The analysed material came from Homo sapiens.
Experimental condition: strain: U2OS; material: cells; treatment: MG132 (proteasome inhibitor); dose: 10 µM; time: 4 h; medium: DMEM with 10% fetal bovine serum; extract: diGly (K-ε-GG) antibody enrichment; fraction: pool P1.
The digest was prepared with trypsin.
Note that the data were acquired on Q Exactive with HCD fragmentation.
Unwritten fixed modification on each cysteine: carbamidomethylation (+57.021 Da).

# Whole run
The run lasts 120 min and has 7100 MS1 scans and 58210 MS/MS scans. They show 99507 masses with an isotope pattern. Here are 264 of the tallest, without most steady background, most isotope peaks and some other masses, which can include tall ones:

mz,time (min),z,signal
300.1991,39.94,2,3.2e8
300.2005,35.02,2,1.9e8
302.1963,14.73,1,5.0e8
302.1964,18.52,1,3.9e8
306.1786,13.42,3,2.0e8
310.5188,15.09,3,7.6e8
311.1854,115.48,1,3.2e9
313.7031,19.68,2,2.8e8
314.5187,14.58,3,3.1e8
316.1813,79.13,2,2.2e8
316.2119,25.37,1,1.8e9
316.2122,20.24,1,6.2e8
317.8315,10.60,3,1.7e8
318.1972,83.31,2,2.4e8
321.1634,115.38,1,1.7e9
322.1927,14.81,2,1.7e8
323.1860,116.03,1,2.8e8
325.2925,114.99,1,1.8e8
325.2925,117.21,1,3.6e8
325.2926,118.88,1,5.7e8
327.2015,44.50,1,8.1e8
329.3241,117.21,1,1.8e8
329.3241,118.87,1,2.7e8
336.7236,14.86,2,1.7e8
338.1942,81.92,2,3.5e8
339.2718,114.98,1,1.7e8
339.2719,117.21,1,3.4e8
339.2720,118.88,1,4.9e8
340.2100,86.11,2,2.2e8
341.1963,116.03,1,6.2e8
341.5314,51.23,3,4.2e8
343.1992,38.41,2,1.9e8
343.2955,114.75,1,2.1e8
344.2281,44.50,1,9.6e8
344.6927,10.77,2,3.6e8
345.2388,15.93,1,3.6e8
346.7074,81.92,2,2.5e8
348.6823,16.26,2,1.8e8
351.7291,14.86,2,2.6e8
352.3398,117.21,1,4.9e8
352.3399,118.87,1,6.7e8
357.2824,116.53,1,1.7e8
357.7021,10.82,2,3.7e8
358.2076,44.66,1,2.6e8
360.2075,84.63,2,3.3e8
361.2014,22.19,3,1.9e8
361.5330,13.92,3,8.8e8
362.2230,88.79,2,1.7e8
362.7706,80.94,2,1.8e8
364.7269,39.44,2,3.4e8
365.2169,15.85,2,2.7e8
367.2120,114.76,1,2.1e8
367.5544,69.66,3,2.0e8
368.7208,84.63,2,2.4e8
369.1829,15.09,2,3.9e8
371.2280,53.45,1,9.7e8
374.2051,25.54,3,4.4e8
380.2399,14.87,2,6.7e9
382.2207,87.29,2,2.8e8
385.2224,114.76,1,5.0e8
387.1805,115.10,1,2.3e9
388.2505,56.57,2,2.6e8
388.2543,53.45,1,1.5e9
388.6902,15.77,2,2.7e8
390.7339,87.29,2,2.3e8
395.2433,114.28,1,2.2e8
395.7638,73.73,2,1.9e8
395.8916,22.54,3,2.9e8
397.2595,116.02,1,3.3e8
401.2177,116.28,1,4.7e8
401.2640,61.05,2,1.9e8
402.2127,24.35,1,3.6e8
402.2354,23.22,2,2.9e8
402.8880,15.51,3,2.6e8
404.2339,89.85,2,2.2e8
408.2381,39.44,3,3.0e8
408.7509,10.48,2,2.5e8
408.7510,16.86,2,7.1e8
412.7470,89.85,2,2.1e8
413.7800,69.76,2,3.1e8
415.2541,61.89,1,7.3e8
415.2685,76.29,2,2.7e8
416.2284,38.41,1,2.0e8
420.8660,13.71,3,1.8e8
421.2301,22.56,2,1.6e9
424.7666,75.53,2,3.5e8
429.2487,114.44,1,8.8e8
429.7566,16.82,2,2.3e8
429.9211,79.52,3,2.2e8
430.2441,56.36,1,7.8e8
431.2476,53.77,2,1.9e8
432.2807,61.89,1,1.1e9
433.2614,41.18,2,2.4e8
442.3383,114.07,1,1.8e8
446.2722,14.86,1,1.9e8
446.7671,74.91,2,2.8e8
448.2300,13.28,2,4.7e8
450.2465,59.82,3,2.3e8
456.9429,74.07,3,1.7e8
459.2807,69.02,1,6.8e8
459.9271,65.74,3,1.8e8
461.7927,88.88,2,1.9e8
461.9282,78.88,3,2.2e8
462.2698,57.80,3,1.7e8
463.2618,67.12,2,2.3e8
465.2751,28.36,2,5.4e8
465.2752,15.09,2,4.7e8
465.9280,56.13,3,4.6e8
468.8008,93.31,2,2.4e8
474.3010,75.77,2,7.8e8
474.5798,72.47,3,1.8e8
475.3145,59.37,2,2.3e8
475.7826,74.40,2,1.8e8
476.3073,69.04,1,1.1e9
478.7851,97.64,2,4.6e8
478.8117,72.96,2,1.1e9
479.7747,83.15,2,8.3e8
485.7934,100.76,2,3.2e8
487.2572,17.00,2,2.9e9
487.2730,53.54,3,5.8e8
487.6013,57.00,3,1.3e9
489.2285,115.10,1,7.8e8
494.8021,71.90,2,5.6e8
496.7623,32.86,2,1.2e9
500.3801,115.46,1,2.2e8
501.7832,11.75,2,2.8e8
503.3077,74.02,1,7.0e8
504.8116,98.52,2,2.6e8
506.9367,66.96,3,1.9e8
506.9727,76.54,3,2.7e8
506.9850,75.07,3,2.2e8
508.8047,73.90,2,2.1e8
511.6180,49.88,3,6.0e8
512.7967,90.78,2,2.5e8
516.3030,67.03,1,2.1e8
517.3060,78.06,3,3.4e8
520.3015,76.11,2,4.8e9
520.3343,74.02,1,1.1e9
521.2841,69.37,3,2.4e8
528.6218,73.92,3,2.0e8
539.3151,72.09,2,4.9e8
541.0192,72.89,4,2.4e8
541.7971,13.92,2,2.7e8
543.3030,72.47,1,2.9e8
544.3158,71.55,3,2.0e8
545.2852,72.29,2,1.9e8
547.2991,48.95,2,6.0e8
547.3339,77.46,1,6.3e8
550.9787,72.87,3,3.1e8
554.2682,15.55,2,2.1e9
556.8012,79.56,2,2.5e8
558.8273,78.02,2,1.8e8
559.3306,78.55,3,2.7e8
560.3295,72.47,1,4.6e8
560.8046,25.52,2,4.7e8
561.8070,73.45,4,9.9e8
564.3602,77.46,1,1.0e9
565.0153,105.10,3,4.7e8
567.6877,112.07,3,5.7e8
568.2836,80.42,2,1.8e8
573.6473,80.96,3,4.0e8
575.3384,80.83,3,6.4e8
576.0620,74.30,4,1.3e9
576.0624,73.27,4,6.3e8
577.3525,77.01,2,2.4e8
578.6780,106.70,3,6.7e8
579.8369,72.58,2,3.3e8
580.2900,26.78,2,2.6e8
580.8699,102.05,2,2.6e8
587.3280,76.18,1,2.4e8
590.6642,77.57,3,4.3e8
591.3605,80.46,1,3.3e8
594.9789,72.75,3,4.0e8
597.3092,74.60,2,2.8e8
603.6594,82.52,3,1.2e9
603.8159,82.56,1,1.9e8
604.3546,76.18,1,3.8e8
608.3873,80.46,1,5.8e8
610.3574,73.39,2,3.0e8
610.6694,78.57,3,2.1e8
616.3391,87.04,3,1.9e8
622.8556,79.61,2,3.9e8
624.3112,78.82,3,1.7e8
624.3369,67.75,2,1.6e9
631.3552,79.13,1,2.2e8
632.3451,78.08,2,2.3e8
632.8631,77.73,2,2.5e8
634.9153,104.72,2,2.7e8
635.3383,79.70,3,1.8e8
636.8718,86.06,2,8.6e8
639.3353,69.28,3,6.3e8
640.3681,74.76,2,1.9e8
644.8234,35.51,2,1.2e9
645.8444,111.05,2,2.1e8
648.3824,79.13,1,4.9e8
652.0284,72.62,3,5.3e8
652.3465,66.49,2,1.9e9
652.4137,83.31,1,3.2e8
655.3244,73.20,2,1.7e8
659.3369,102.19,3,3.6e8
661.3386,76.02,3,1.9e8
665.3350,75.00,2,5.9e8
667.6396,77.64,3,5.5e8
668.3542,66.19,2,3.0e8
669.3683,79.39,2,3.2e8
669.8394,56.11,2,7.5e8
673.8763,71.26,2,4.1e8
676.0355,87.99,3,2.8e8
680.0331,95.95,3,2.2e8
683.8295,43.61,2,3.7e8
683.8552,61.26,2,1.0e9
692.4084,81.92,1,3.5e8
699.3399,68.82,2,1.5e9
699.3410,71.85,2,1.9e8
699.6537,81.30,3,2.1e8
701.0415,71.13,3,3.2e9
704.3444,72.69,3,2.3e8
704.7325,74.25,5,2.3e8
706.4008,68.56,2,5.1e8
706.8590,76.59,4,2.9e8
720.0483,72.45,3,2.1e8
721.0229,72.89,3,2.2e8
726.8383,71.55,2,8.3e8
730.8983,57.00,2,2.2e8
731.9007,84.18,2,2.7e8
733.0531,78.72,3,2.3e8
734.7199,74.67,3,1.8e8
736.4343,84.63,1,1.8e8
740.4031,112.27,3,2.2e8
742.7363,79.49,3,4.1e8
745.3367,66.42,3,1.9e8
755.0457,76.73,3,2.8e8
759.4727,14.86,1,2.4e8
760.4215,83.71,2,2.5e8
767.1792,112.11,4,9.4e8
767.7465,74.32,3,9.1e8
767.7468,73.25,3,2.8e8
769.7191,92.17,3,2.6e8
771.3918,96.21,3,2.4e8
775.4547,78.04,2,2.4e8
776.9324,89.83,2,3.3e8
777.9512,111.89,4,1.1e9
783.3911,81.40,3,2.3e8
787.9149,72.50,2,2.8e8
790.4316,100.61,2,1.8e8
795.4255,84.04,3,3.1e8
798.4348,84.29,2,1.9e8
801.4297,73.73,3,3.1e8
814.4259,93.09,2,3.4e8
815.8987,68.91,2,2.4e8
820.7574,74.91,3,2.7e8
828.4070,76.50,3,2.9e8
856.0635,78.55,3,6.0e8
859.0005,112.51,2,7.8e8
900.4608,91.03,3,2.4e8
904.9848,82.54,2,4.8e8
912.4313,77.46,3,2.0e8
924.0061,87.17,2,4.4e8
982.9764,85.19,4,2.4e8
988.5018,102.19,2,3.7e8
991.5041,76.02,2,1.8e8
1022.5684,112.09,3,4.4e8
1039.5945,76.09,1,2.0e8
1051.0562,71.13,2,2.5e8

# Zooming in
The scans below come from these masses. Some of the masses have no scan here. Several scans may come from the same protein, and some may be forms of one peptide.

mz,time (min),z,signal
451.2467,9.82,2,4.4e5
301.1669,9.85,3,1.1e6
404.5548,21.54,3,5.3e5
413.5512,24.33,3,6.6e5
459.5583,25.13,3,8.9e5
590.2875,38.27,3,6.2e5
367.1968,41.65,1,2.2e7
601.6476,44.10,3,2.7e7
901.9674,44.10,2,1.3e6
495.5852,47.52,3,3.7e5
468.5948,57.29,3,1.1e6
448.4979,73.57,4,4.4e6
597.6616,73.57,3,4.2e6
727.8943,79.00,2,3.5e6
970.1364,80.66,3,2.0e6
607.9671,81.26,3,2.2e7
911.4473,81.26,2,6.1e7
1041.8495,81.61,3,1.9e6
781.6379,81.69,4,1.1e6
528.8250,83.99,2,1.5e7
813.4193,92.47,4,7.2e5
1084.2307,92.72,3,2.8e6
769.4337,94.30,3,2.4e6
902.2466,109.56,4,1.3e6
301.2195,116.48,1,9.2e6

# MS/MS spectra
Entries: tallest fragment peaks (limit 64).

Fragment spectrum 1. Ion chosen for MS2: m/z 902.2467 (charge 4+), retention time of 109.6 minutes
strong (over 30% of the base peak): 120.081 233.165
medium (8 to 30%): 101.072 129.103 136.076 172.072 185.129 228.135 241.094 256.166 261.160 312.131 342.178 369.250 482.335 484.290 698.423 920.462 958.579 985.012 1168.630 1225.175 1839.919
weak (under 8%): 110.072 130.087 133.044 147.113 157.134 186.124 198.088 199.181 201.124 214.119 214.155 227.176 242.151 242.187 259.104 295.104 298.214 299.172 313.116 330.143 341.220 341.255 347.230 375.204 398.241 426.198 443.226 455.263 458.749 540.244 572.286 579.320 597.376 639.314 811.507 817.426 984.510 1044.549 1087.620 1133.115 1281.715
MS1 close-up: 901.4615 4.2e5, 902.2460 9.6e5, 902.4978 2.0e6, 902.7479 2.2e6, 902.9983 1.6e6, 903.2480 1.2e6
What each peak is:
- 233.165: a2
- 120.081: Imm-F
- 261.160: b2
- 129.103: y1-H2O
- 256.166: internal IAA
- 369.250: internal IIAA
- 228.135: internal IN
- 136.076: Imm-Y
- 1839.919: y15
- 241.094: internal NGS-H2O
- 920.462: y15++
- 484.290: y4
- 985.012: y16++ M+1
- 1225.175: y21++
- 172.072: internal NG
- 185.129: internal AL
- 101.072: Imm-Q
- 1168.630: y20++
- 698.423: y6
- 958.579: y8
- 342.178: internal NVQ
- 347.230: y3
- 984.510: y16++
- 1133.115: y19++
- 811.507: y7
- 455.263: internal LNVQ
- 375.204: b3
- 110.072: Imm-H
- 186.124: internal NV-CO
- 242.187: internal IK
- 259.104: internal NGS
- 1281.715: y22++
- 147.113: y1
- 298.214: internal IIA
- 299.172: internal ALN
- 1087.620: y9
- 214.119: internal NV
- 157.134: internal AL-CO
- 597.376: y5
- 199.181: internal II-CO
- 242.151: internal QI
- 817.426: b8
- 214.155: internal QI-CO
- 398.241: internal ALNV
- 130.087: y1-NH3
- 201.124: internal TV
- 1044.549: b10
- 227.176: internal II
- 330.143: internal NGSA
- 133.044: Imm-C(cam)
- 572.286: b6-H2O
- 341.220: internal VQI
Rank 1: FINGSALNVQIIAALIKPFGQCYEFLTLHTVK (prob. 99%)

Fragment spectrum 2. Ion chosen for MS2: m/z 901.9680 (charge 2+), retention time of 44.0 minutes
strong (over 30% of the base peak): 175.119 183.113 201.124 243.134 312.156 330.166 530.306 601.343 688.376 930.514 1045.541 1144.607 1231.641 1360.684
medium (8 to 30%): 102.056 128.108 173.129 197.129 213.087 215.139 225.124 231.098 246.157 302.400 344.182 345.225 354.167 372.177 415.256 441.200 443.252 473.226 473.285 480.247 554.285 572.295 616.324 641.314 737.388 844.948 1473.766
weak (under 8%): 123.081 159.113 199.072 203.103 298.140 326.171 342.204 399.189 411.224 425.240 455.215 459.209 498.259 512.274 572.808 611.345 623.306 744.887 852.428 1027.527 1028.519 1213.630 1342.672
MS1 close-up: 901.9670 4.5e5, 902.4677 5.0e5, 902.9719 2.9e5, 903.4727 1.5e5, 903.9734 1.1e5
What each peak is:
- 312.156: b3-H2O
- 688.376: y7
- 1045.541: y9
- 1231.641: y11
- 330.166: b3
- 183.113: b2-H2O
- 930.514: y8
- 530.306: y5
- 601.343: y6
- 1144.607: y10
- 243.134: internal EL
- 1360.684: y12
- 201.124: b2
- 175.119: y1
- 246.157: y2
- 344.182: internal TEL
- 231.098: internal TE
- 173.129: a2
- 345.225: y3
- 443.252: b4
- 215.139: internal EL-CO
- 473.226: internal TELE
- 102.056: Imm-E
- 225.124: internal EL-H2O
- 737.388: y13++
- 572.295: b5
- 616.324: y11++
- 641.314: b6-H2O
- 372.177: internal ELE
- 415.256: a4
- 354.167: internal ELE-H2O
- 473.285: y4
- 1473.766: y13
- 554.285: b5-H2O
- 213.087: internal TE-H2O
- 459.209: internal ELES
- 1342.672: y12-H2O
- 425.240: b4-H2O
- 326.171: internal TEL-H2O
- 572.808: y10++
- 1028.519: y9-NH3
- 1213.630: y11-H2O
- 203.103: internal TE-CO
- 1027.527: y9-H2O
- 852.428: y15++
Rank 1: VTELESVDK(+114.04)SAGQVAR (prob. 99%)

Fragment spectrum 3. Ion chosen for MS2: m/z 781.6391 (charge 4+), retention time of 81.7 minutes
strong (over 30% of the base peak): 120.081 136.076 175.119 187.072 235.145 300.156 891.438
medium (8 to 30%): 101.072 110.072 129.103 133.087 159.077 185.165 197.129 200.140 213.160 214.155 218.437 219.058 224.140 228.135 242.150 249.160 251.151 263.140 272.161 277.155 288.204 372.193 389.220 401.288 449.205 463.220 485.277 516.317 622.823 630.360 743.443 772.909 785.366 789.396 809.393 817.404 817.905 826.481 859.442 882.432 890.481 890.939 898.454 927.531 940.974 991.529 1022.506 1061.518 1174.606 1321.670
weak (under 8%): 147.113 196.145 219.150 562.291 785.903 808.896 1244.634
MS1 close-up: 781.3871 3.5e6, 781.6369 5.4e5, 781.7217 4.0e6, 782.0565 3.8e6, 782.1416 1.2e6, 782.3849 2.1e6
What each peak is:
- 136.076: Imm-Y
- 175.119: y1
- 743.443: y6
- 200.140: a2
- 228.135: b2
- 622.823: y11++
- 101.072: Imm-Q
- 1244.634: y11
Rank 1: NIAQIAVVM(+15.99)GSCTAGGAYVPAM(+15.99)ADENIIVR (prob. 60%)
Likely also present: QLFLYLSAEYSTK, charge 2, m/z 781.91; its peaks: y1 147.113, b2 242.150, b3 389.220, y7 785.366, y8 898.454, y9 1061.518, y10 1174.606, y11 1321.670

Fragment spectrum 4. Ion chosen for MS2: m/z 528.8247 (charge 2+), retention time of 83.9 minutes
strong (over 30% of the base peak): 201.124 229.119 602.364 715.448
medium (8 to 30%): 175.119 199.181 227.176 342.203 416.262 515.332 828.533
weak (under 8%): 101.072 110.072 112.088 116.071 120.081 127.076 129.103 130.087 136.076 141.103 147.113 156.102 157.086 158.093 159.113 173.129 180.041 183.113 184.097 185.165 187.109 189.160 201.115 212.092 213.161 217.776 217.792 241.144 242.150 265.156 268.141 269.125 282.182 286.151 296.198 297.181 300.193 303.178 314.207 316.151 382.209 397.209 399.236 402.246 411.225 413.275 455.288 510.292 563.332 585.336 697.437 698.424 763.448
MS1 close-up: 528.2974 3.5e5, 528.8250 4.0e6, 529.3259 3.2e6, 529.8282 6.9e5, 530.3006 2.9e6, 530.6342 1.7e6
What each peak is:
- 201.124: a2
- 715.448: y6
- 229.119: b2
- 602.364: y5
- 828.533: y7
- 342.203: b3
- 175.119: y1
- 199.181: internal LI-CO
- 515.332: y4
- 416.262: y3
- 227.176: internal LI
- 286.151: y2-NH3
- 303.178: y2
- 399.236: y3-NH3
- 242.150: internal LQ
- 314.207: a3
- 697.437: y6-H2O
- 282.182: internal LSV-H2O
- 300.193: internal LSV
- 698.424: y6-NH3
- 158.093: y1-NH3
- 585.336: y5-NH3
- 187.109: internal SV
- 413.275: internal ILSV
- 159.113: internal SV-CO
- 455.288: b4
- 101.072: Imm-Q
- 112.088: Imm-R-NH3
- 185.165: internal VL-CO
- 213.161: internal VL
Rank 1: DLILSVLQR (prob. 98%)

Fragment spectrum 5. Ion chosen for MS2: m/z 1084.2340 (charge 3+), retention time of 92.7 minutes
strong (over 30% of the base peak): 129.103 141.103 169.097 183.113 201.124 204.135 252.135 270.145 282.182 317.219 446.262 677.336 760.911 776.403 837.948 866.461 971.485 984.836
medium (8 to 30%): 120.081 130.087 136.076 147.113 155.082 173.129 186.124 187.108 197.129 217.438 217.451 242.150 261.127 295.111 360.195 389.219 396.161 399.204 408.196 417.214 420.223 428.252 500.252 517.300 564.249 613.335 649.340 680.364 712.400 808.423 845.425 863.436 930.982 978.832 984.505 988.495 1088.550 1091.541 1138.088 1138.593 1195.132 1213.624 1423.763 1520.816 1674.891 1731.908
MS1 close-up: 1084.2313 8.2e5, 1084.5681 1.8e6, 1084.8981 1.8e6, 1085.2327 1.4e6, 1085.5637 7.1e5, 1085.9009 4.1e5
What each peak is:
- 760.911: y12++
- 204.135: y2
- 317.219: y3
- 201.124: b2
- 282.182: b3-H2O
- 837.948: y14++
- 270.145: internal PAT
- 984.836: y26+++ M+1
- 169.097: internal PA
- 252.135: internal PGP
- 677.336: internal PATFM(+15.99)L
- 866.461: y15++
- 141.103: internal PA-CO
- 971.485: y8
- 129.103: y1-H2O
- 183.113: b2-H2O
- 446.262: y4
- 680.364: y6
- 517.300: y5
- 1088.550: y19++
- 147.113: y1
- 1213.624: y9
- 1520.816: y12
- 173.129: a2
- 1423.763: y11
- 136.076: Imm-Y
- 186.124: y2-H2O
- 564.249: internal PATFM(+15.99)
- 120.081: Imm-F
- 1138.593: y20++ M+1
- 808.423: y7
- 130.087: y1-NH3
- 408.196: internal FM(+15.99)L
- 1674.891: y14
- 360.195: internal M(+15.99)LV
- 984.505: y26+++
- 155.082: internal GP
- 417.214: internal PATF
- 428.252: y4-H2O
- 295.111: internal FM(+15.99)
- 396.161: internal TFM(+15.99)
- 845.425: b8-H2O
- 261.127: internal M(+15.99)L
- 988.495: y17++
- 1138.088: y20++
- 1731.908: y15
- 930.982: y16++
- 187.108: y2-NH3
- 863.436: b8
- 197.129: internal VP
Rank 1: LSVPATFM(+15.99)LVSLDEGPGPPIK(+114.04)YQYAELGK (prob. 99%)

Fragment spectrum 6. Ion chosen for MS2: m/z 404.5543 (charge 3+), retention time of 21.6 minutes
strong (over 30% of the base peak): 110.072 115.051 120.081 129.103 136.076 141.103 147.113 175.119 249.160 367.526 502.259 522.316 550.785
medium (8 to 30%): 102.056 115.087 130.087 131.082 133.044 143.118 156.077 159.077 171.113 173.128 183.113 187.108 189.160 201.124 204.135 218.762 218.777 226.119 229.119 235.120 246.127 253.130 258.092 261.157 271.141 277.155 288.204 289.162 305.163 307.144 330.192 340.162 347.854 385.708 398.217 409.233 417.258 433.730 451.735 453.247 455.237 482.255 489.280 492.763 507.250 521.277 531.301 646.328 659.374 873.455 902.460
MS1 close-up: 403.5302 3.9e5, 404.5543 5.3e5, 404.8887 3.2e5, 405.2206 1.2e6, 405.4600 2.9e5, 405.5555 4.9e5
What each peak is:
- 175.119: y1
- 289.162: y2
- 531.301: y3
- 873.455: y6
- 646.328: y4
- 453.247: b4
Rank 1: LPQNLDK(+114.04)NR (prob. 90%)

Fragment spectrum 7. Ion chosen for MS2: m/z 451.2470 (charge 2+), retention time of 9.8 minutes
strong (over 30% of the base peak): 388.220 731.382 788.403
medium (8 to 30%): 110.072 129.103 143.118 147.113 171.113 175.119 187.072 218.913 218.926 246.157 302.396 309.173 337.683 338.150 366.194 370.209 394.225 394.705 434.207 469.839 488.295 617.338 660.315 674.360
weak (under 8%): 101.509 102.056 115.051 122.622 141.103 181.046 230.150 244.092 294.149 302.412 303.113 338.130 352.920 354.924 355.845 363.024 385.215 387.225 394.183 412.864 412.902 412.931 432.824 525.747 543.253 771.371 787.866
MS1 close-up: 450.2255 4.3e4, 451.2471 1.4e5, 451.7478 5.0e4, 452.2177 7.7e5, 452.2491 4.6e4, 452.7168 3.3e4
What each peak is:
- 788.403: y7
- 731.382: y6
- 171.113: b2
- 337.683: y5++
- 488.295: y3
- 175.119: y1
- 674.360: y5
- 246.157: y2
- 366.194: y6++
- 617.338: y4
- 143.118: a2
- 309.173: y4++
- 394.705: y7++
- 187.072: internal GE
- 115.051: internal GG
- 102.056: Imm-E
- 771.371: y7-NH3
- 244.092: internal GGE
Rank 1: LGGGEK(+114.04)AR (prob. 99%)

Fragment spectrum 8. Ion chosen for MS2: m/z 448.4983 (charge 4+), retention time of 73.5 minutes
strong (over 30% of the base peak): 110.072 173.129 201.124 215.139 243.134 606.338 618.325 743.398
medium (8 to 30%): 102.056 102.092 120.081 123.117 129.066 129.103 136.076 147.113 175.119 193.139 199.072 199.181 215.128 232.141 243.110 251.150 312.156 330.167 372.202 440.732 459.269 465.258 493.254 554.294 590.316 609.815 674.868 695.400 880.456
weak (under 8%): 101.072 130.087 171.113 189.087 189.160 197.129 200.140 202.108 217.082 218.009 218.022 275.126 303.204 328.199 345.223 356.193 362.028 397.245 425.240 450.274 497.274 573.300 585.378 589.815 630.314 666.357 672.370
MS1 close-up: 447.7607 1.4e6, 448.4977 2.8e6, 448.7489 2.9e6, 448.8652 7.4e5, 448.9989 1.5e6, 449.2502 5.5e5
What each peak is:
- 173.129: internal SL-CO
- 618.325: y11++
- 743.398: y6
- 215.139: a2
- 110.072: Imm-H
- 606.338: y5
- 243.134: b2
- 201.124: internal SL
- 674.868: y12++
- 120.081: Imm-F
- 440.732: y7++
- 880.456: y7
- 312.156: b3-H2O
- 243.110: internal GAN
- 372.202: y6++
- 459.269: y4
- 330.167: b3
- 175.119: y1
- 554.294: y9++
- 609.815: y11-NH3++
- 199.072: internal ES-H2O
- 102.056: Imm-E
- 232.141: y2
- 251.150: internal LH
- 590.316: y10++ M+1
- 129.066: internal GA
- 356.193: internal IGAN
- 275.126: internal HH
- 328.199: y3-NH3
- 171.113: internal IG
- 217.082: internal ES
- 589.815: y10++
- 497.274: y8++
- 425.240: b4-H2O
- 345.223: y3
- 101.072: internal GA-CO
- 666.357: y12-NH3++
- 189.087: internal ES-CO
Rank 1: IESLIGANLHHFNLGR (prob. 99%)

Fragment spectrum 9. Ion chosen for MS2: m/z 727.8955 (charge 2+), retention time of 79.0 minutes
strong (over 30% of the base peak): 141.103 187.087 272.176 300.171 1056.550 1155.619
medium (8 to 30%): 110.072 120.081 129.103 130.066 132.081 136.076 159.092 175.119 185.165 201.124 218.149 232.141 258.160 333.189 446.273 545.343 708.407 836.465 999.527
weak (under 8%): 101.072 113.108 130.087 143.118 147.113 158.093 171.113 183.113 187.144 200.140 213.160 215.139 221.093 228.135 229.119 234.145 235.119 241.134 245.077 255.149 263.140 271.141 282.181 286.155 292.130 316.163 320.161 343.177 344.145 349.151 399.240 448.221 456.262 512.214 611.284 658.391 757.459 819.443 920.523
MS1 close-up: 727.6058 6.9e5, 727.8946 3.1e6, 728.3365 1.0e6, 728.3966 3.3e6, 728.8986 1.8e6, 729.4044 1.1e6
What each peak is:
- 300.171: b2
- 1056.550: y9
- 272.176: a2
- 1155.619: y10
- 136.076: Imm-Y
- 708.407: y6
- 836.465: y7
- 159.092: Imm-W
- 446.273: y4
- 333.189: y3
- 545.343: y5
- 175.119: y1
- 999.527: y8
- 185.165: internal VI-CO
- 258.160: internal WV-CO
- 232.141: y2
- 292.130: internal YQ
- 349.151: internal GYQ
- 286.155: internal WV
- 101.072: Imm-Q
- 213.160: internal VI
- 320.161: internal VGY
- 158.093: y1-NH3
- 512.214: internal GYQY
- 399.240: b3
- 221.093: internal GY
- 343.177: internal WVG
- 819.443: y7-NH3
- 456.262: b4
- 215.139: internal IT
- 263.140: internal YV
- 448.221: internal VGYQ
- 316.163: y3-NH3
- 187.144: internal IT-CO
Rank 1: LWVGYQYVITGR (prob. 99%)

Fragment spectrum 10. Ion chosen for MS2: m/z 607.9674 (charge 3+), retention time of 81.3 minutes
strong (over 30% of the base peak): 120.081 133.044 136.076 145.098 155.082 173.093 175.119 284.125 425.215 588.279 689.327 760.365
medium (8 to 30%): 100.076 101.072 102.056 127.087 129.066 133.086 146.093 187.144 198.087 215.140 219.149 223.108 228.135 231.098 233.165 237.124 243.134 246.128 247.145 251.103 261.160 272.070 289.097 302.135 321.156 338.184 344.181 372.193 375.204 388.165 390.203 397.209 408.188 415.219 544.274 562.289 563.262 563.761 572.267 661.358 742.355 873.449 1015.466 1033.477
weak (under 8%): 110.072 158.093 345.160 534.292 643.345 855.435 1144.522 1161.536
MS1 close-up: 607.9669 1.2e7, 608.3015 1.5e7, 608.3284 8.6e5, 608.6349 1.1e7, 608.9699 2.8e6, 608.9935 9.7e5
What each peak is:
- 760.365: y6
- 689.327: y5
- 284.125: b3-H2O
- 120.081: Imm-F
- 173.093: b2
- 588.279: y4
- 425.215: y3
- 155.082: b2-H2O
- 133.044: Imm-C(cam)
- 136.076: Imm-Y
- 145.098: a2
- 175.119: y1
- 873.449: y7
- 302.135: b3
- 1033.477: y8
- 219.149: internal FV-CO
- 742.355: y6-H2O
- 101.072: Imm-Q
- 228.135: internal VQ
- 415.219: b4
- 243.134: internal EL
- 261.160: internal LF
- 102.056: Imm-E
- 562.289: b5
- 215.140: internal EL-CO
- 572.267: y9-H2O++
- 247.145: internal FV
- 231.098: internal TE
- 1015.466: y8-H2O
- 321.156: y2-NH3
- 223.108: internal YS-CO
- 408.188: y3-NH3
- 338.184: y2
- 544.274: b5-H2O
- 375.204: internal FVQ
- 289.097: internal QC
- 661.358: b6
- 233.165: internal LF-CO
- 390.203: internal ELF
- 344.181: internal TEL
- 372.193: internal ELF-H2O
- 388.165: internal VQC
- 397.209: b4-H2O
- 251.103: internal YS
- 643.345: b6-H2O
- 1144.522: y9-NH3
- 158.093: y1-NH3
- 345.160: internal CLA
- 534.292: a5
- 855.435: y7-H2O
- 1161.536: y9
Rank 1: ATELFVQCLATYSYR (prob. 99%)

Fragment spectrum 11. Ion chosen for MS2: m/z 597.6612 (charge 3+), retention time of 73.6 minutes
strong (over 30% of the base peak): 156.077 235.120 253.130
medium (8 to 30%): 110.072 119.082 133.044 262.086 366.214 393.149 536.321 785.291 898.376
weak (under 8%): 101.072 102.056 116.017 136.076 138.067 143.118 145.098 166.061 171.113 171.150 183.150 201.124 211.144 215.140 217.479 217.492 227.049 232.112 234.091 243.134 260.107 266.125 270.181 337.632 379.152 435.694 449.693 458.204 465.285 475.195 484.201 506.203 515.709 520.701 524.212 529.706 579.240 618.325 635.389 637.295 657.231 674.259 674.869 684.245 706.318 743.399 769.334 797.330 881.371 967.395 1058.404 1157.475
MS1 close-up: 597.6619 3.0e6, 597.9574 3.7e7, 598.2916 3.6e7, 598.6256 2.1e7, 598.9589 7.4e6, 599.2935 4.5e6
Same neutral mass as scan 8, at another charge and at about the same time. The peaks in common include that scan's b2, y6, y11++ and y12++.
What each peak is:
- 110.072: Imm-H
- 215.140: a2
- 243.134: b2
- 618.325: y11++
- 743.399: y6
- 674.869: y12++
- 102.056: Imm-E
Rank 1: IESLIGANLHHFNLGR (prob. 90%)

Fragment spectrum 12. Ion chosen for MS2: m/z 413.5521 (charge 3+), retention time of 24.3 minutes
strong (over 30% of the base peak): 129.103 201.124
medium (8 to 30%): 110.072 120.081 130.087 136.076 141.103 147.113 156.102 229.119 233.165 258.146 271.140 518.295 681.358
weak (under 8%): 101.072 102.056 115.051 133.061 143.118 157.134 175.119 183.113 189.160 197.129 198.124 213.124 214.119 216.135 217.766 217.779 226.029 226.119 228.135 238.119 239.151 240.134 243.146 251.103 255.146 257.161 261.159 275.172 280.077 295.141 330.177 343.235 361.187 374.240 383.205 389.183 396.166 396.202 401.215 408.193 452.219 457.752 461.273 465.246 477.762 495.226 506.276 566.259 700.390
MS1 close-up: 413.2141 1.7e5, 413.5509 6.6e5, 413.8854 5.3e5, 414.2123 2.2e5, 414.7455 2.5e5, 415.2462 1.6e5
What each peak is:
- 201.124: a2
- 129.103: y1-H2O
- 681.358: y6
- 136.076: Imm-Y
- 229.119: b2
- 147.113: y1
- 518.295: y5
- 258.146: y2-NH3
- 130.087: y1-NH3
- 275.172: y2
- 257.161: y2-H2O
- 330.177: internal SK(+114.04)
- 101.072: Imm-Q
- 228.135: internal VQ
- 461.273: y4
- 374.240: y3
Rank 1: DISK(+114.04)YGSVQK (prob. 99%)

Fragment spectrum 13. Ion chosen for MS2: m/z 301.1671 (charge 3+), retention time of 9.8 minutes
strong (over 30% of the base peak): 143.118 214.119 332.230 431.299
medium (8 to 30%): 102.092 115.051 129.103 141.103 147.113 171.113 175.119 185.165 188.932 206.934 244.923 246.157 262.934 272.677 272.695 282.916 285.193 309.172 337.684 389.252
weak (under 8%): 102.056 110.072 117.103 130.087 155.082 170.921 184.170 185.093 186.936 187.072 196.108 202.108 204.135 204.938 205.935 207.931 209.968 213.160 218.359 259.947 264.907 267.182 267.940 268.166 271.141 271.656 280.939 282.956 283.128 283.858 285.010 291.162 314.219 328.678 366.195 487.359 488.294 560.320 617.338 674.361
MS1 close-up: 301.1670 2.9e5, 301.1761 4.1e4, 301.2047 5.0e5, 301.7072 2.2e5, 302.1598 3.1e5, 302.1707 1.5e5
Same neutral mass as scan 7, at another charge and at about the same time. The peaks in common include scan 7's y1, y2, y3, y4, y4++, y5, y5++ and y6++.
What each peak is:
- 143.118: a2
- 171.113: b2
- 337.684: y5++
- 246.157: y2
- 309.172: y4++
- 175.119: y1
- 617.338: y4
- 674.361: y5
- 488.294: y3
- 366.195: y6++
- 102.056: Imm-E
Rank 1: LGGGEK(+114.04)AR (prob. 99%)

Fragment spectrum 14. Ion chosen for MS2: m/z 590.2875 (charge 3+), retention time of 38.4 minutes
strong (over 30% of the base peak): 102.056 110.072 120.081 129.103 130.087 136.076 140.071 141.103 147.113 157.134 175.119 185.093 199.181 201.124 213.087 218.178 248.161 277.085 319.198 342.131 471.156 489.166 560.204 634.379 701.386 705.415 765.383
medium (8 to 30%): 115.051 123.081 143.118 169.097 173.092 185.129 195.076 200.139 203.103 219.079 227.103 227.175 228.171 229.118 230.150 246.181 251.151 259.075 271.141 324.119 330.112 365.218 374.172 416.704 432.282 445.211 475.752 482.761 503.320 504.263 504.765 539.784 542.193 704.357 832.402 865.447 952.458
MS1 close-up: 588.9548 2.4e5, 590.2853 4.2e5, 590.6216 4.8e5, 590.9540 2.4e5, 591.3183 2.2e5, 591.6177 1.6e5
What each peak is:
- 129.103: y1-H2O
- 147.113: y1
- 248.161: y2
- 319.198: y3
- 489.166: b4-H2O
- 130.087: y1-NH3
- 102.056: a1
- 765.383: y7
- 560.204: b5-H2O
- 213.087: b2-H2O
- 701.386: y7-CH4SO
- 342.131: b3-H2O
- 503.320: y5
- 539.784: y9++
- 432.282: y4
- 203.103: a2
- 504.263: y8++
- 230.150: y2-H2O
Rank 1: ETEM(+15.99)ALAK(+114.04)DM(+15.99)ALATK (prob. 99%)

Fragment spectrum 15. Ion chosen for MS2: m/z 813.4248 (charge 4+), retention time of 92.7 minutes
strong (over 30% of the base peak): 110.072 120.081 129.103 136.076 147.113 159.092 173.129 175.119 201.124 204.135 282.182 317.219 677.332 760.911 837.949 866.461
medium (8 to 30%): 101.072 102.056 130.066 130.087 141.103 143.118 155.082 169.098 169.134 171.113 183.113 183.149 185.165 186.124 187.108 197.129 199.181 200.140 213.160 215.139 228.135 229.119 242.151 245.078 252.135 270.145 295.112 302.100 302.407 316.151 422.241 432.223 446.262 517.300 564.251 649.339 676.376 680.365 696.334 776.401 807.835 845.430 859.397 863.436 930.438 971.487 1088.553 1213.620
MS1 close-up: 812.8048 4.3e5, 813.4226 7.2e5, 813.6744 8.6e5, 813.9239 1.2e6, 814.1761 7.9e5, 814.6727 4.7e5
The same neutral mass as scan 5, in a different charge state and at about the same time. Shared peaks include scan 5's y5, y6, y8, y9, y12++, y14++, y15++ and y19++.
What each peak is:
- 120.081: Imm-F
- 136.076: Imm-Y
- 201.124: b2
- 760.911: y12++
- 282.182: b3-H2O
- 204.135: y2
- 173.129: a2
- 147.113: y1
- 317.219: y3
- 837.949: y14++
- 129.103: y1-H2O
- 866.461: y15++
- 677.332: internal PATFM(+15.99)L
- 183.113: b2-H2O
- 185.165: internal LV-CO
- 169.098: internal PA
- 169.134: internal VP-CO
- 130.087: y1-NH3
- 101.072: Imm-Q
- 971.487: y8
- 143.118: internal LG-CO
- 845.430: b8-H2O
- 155.082: internal GP
- 213.160: internal LV
- 680.365: y6
- 517.300: y5
- 186.124: y2-H2O
- 270.145: internal PAT
- 316.151: internal SLD
- 863.436: b8
- 252.135: internal PGP
- 1088.553: y19++
- 564.251: internal PATFM(+15.99)
- 197.129: internal VP
- 245.078: internal DE
- 302.100: internal DEG
- 141.103: internal PA-CO
- 229.119: internal LD
- 102.056: Imm-E
- 187.108: y2-NH3
- 171.113: internal LG
- 1213.620: y9
- 446.262: y4
- 295.112: internal FM(+15.99)
Rank 1: LSVPATFM(+15.99)LVSLDEGPGPPIK(+114.04)YQYAELGK (prob. 99%)

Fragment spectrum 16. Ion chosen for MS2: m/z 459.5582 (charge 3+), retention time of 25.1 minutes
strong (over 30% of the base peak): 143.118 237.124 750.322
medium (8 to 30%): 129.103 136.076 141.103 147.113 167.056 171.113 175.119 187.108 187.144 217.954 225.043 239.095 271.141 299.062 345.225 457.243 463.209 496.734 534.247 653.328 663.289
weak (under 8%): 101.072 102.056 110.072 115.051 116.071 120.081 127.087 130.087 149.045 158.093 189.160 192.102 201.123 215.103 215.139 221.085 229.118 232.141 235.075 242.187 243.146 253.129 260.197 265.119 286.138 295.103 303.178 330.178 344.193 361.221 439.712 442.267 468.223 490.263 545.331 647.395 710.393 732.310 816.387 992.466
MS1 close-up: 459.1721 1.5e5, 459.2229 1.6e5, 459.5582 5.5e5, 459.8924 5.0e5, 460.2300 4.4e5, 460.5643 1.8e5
What each peak is:
- 143.118: a2
- 750.322: y6
- 534.247: y4
- 171.113: b2
- 187.108: internal DV-CO
- 175.119: y1
- 463.209: y3
- 496.734: y7++
- 663.289: y5
- 457.243: internal DVK(+114.04)
- 286.138: b3
- 102.056: Imm-E
- 303.178: y2
- 992.466: y7
- 101.072: Imm-Q
- 732.310: y6-H2O
- 330.178: internal K(+114.04)S
- 201.123: internal LD-CO
- 158.093: y1-NH3
- 229.118: internal LD
- 215.103: internal DV
Rank 1: GLDVK(+114.04)SEACQR (prob. 99%)

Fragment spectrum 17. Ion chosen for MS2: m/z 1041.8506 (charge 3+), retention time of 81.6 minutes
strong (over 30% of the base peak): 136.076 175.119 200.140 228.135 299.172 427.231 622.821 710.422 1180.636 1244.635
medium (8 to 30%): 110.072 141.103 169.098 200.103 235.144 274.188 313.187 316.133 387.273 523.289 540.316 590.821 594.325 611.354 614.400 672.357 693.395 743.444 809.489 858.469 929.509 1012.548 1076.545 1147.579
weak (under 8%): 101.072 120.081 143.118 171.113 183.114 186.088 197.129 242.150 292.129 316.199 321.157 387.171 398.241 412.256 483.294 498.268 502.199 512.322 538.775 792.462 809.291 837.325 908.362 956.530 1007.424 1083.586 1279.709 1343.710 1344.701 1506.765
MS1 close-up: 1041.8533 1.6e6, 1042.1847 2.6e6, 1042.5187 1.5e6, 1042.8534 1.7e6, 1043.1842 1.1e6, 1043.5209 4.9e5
What each peak is:
- 1244.635: y11
- 622.821: y11++
- 1180.636: y11-CH4SO
- 228.135: b2
- 136.076: Imm-Y
- 200.140: a2
- 299.172: b3
- 427.231: b4
- 710.422: b7
- 175.119: y1
- 540.316: b5
- 611.354: b6
- 590.821: y11-CH4SO++
- 929.509: y8
- 743.444: y6
- 316.133: internal PAM(+15.99)
- 169.098: internal PA
- 387.273: y3
- 274.188: y2
- 672.357: y12++
- 141.103: internal PA-CO
- 693.395: b7-NH3
- 809.489: b8
- 594.325: b6-NH3
- 313.187: internal IAQ
- 614.400: y5
- 858.469: y7
- 523.289: b5-NH3
- 200.103: internal AQ
- 1012.548: y9-CH4SO
- 1076.545: y9
- 1147.579: y10
- 1344.701: y12 M+1
- 1279.709: y12-CH4SO
- 956.530: b9
- 1343.710: y12
- 186.088: internal AGG
- 512.322: a5
- 502.199: internal PAM(+15.99)AD
- 242.150: internal QI
- 101.072: Imm-Q
- 1083.586: y10-CH4SO
- 387.171: internal PAM(+15.99)A
- 292.129: internal GAY
- 143.118: internal AV-CO
- 197.129: internal VP
- 792.462: b8-NH3
- 538.775: y9++
- 1506.765: y13
- 412.256: internal QIAV
- 171.113: internal AV
Rank 1: NIAQIAVVM(+15.99)GSCTAGGAYVPAM(+15.99)ADENIIVR (prob. 99%)

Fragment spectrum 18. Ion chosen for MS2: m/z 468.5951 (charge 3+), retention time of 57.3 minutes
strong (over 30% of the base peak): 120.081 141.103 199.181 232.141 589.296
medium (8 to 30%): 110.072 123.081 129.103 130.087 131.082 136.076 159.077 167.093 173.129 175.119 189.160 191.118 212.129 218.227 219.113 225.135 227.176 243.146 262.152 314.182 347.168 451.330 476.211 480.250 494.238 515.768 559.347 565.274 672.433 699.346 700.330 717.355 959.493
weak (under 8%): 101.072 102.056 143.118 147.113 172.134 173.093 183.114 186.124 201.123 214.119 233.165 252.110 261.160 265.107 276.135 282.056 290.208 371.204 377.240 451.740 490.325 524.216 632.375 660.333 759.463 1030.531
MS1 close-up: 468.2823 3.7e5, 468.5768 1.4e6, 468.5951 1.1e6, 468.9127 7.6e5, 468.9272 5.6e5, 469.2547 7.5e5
What each peak is: no assignments
Rank 1: no peptide assigned

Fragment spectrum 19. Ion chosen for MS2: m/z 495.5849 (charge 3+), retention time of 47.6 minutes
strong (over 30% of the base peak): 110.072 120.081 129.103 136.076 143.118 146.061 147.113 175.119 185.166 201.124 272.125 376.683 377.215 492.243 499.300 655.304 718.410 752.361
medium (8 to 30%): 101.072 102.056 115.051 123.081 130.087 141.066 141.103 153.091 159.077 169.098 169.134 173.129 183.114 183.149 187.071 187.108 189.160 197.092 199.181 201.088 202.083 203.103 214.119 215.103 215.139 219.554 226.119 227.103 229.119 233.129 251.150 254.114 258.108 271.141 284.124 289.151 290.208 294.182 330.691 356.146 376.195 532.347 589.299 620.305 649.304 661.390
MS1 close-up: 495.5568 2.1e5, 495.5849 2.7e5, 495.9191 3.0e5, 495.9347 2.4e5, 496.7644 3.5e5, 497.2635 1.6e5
What each peak is:
- 752.361: y6
- 655.304: y5
- 136.076: Imm-Y
- 492.243: y4
- 377.215: y3
- 175.119: y1
- 376.683: y6++
- 620.305: b4
Rank 1: YK(+114.04)DVLPYDTTR (prob. 99%)

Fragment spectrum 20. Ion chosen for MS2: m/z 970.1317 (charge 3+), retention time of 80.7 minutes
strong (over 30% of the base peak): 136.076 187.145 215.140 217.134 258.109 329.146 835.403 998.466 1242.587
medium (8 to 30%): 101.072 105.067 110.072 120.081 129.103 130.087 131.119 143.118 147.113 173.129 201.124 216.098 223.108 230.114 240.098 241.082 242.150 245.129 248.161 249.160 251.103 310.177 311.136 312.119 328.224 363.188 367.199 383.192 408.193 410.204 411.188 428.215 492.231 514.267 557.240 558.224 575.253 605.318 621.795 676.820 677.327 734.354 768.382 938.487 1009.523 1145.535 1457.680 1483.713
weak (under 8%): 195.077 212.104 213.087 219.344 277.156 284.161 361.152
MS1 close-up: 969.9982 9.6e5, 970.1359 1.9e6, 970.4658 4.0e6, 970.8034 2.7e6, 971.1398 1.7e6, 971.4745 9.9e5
What each peak is:
- 136.076: Imm-Y
- 1242.587: y10
- 215.140: internal TL
- 187.145: internal TL-CO
- 998.466: y8
- 217.134: internal PF-CO
- 835.403: y7
- 258.109: b2
- 329.146: b3
- 101.072: a1
- 245.129: internal PF
- 514.267: y4
- 734.354: y6
- 411.188: b4-NH3
- 120.081: Imm-F
- 621.795: y10++
- 230.114: a2
- 147.113: y1
- 367.199: y3
- 216.098: internal SQ
- 249.160: internal LY-CO
- 129.103: y1-H2O
- 201.124: internal LS
- 558.224: b5-NH3
- 312.119: b3-NH3
- 173.129: internal LS-CO
- 410.204: b4-H2O
- 1145.535: y9
- 677.327: y5
- 311.136: b3-H2O
- 251.103: internal YS
- 240.098: b2-H2O
- 130.087: y1-NH3
- 241.082: b2-NH3
- 676.820: y11-H2O++
- 557.240: b5-H2O
- 1457.680: y12
- 310.177: y2
- 575.253: b5
- 223.108: internal YS-CO
- 408.193: internal PFY
- 428.215: b4
- 277.156: internal LY
Rank 1: QEAVM(+15.99)GK(+114.04)TLSLYSQPFYTGYFGYK (prob. 99%)

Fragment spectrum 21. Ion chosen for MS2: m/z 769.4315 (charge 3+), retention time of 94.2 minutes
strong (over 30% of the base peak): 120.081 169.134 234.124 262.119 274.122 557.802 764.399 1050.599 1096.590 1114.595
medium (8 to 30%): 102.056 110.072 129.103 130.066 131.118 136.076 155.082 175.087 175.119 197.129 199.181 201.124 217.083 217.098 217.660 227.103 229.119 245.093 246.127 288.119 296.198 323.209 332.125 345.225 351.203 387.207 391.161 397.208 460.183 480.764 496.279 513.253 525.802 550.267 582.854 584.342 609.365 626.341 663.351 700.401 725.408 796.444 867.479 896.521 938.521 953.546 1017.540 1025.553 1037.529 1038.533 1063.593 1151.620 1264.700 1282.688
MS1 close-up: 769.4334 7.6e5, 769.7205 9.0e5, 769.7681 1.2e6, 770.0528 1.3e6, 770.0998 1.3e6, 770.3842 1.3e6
What each peak is:
- 557.802: y10++
- 1050.599: y10-CH4SO
- 764.399: y6
- 1096.590: y10-H2O
- 169.134: a2
- 1114.595: y10
- 175.119: y1
- 197.129: b2
- 480.764: y8++
- 217.098: y3-H2O++
- 700.401: y6-CH4SO
- 663.351: y5
- 397.208: internal PEGL
- 1017.540: y9
- 953.546: y16-H2O++
- 550.267: y4
- 584.342: internal LLK(+114.04)D
- 351.203: internal PGPV
- 102.056: Imm-E
- 496.279: b5
- 896.521: y8-CH4SO
- 525.802: y10-CH4SO++
- 609.365: b6
Rank 1: VPEGLLK(+114.04)DLLPGPVTLVM(+15.99)ER (prob. 99%)
Likely also present: NFESLSEAFSVASAAAVLSHNR, charge 3, m/z 769.72; its peaks: b2 262.119, b3 391.161, y4 513.253, y5 626.341, y6 725.408, y7 796.444, y8 867.479, y9 938.521, y10 1025.553, y13 1282.688

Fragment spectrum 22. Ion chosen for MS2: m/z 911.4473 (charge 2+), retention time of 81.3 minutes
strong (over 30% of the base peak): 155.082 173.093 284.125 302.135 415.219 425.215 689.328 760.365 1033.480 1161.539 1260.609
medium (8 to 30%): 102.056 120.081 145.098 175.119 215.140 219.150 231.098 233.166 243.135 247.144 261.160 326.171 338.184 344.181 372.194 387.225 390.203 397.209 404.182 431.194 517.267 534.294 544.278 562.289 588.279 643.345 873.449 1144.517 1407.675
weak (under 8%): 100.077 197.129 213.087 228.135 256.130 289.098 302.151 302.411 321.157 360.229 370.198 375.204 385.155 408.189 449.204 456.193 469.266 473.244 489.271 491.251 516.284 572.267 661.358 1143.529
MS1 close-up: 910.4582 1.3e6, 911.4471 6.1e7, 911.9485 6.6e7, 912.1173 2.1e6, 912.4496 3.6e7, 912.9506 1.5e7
The same neutral mass as scan 10, in a different charge state and at about the same time. Recurring here: scan 10's y2, y3, y4, y5, y6, y7, y8 and y9.
What each peak is:
- 284.125: b3-H2O
- 1161.539: y9
- 302.135: b3
- 1260.609: y10
- 1033.480: y8
- 155.082: b2-H2O
- 760.365: y6
- 425.215: y3
- 415.219: b4
- 173.093: b2
- 689.328: y5
- 1407.675: y11
- 120.081: Imm-F
- 175.119: y1
- 873.449: y7
- 243.135: internal EL
- 588.279: y4
- 261.160: internal LF
- 102.056: Imm-E
- 544.278: b5-H2O
- 387.225: a4
- 397.209: b4-H2O
- 344.181: internal TEL
- 145.098: a2
- 231.098: internal TE
- 1144.517: y9-NH3
- 219.150: internal FV-CO
- 534.294: a5
- 562.289: b5
- 233.166: internal LF-CO
- 338.184: y2
- 390.203: internal ELF
- 215.140: internal EL-CO
- 643.345: b6-H2O
- 247.144: internal FV
- 372.194: internal ELF-H2O
- 326.171: internal TEL-H2O
- 213.087: internal TE-H2O
- 572.267: y9-H2O++
- 228.135: internal VQ
- 1143.529: y9-H2O
- 375.204: internal FVQ
- 661.358: b6
- 491.251: internal TELF
- 360.229: internal LFV
- 408.189: y3-NH3
- 321.157: y2-NH3
- 289.098: internal QC
- 489.271: internal ELFV
Rank 1: ATELFVQCLATYSYR (prob. 99%)

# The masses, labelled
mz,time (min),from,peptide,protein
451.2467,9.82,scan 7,LGGGEK(+114.04)AR,MCCC2
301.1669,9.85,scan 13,LGGGEK(+114.04)AR,MCCC2
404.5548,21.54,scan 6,LPQNLDK(+114.04)NR,PTPN3
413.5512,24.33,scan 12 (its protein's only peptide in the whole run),DISK(+114.04)YGSVQK,OLFML2A (rests on one peptide)
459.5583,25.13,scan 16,GLDVK(+114.04)SEACQR,USP9X (or a close relative)
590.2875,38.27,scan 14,ETEM(+15.99)ALAK(+114.04)DM(+15.99)ALATK,MAP4
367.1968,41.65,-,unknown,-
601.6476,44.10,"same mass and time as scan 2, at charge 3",VTELESVDK(+114.04)SAGQVAR,TRAF3
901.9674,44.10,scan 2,VTELESVDK(+114.04)SAGQVAR,TRAF3
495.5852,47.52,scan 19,YK(+114.04)DVLPYDTTR,PTPN3
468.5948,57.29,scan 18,unknown,-
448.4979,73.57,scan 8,IESLIGANLHHFNLGR,DGCR2
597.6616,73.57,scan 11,IESLIGANLHHFNLGR,DGCR2
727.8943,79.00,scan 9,LWVGYQYVITGR,DGCR2
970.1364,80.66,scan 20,QEAVM(+15.99)GK(+114.04)TLSLYSQPFYTGYFGYK,TRAF3
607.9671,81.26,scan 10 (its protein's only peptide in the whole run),ATELFVQCLATYSYR,CHRAC1 (rests on one peptide)
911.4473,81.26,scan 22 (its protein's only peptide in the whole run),ATELFVQCLATYSYR,CHRAC1 (rests on one peptide)
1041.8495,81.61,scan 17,NIAQIAVVM(+15.99)GSCTAGGAYVPAM(+15.99)ADENIIVR,MCCC2
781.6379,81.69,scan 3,NIAQIAVVM(+15.99)GSCTAGGAYVPAM(+15.99)ADENIIVR (uncertain),"MCCC2, if the peptide is right"
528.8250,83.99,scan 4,DLILSVLQR,SYTL4
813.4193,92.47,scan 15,LSVPATFM(+15.99)LVSLDEGPGPPIK(+114.04)YQYAELGK,USP9X
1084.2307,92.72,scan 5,LSVPATFM(+15.99)LVSLDEGPGPPIK(+114.04)YQYAELGK,USP9X
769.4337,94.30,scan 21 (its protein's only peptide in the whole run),VPEGLLK(+114.04)DLLPGPVTLVM(+15.99)ER,YRDC (rests on one peptide)
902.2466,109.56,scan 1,FINGSALNVQIIAALIKPFGQCYEFLTLHTVK,USP9X
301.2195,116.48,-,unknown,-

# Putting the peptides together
- Scans 1, 5, 15 and 16: 3 peptides of Ubiquitin carboxyl-terminal hydrolase 9X (USP9X, Q93008). These scans cover residues 108-118, 241-272 and 2199-2227 of its 2554 residues. 1 of the peptides could also come from a close relative.
- Scans 2 and 20: 2 peptides of TNF receptor-associated factor 3 (TRAF3, Q13114). These scans cover residues 361-376 and 430-453 of its 568 residues.
- Scans 6 and 19: 2 peptides of Tyrosine-protein phosphatase non-receptor type 3 (PTPN3, P26045). These scans cover residues 667-686 of its 913 residues.
- Scans 7, 13 and 17: 2 peptides of Methylcrotonoyl-CoA carboxylase beta chain, mitochondrial (MCCC2, Q9HCC0). These scans cover residues 65-72 and 205-234 of its 563 residues. Scan 3 may belong here too.
- Scans 8, 9 and 11: 2 peptides of Integral membrane protein DGCR2/IDD (DGCR2, P98153). These scans cover residues 184-195 and 379-394 of its 550 residues.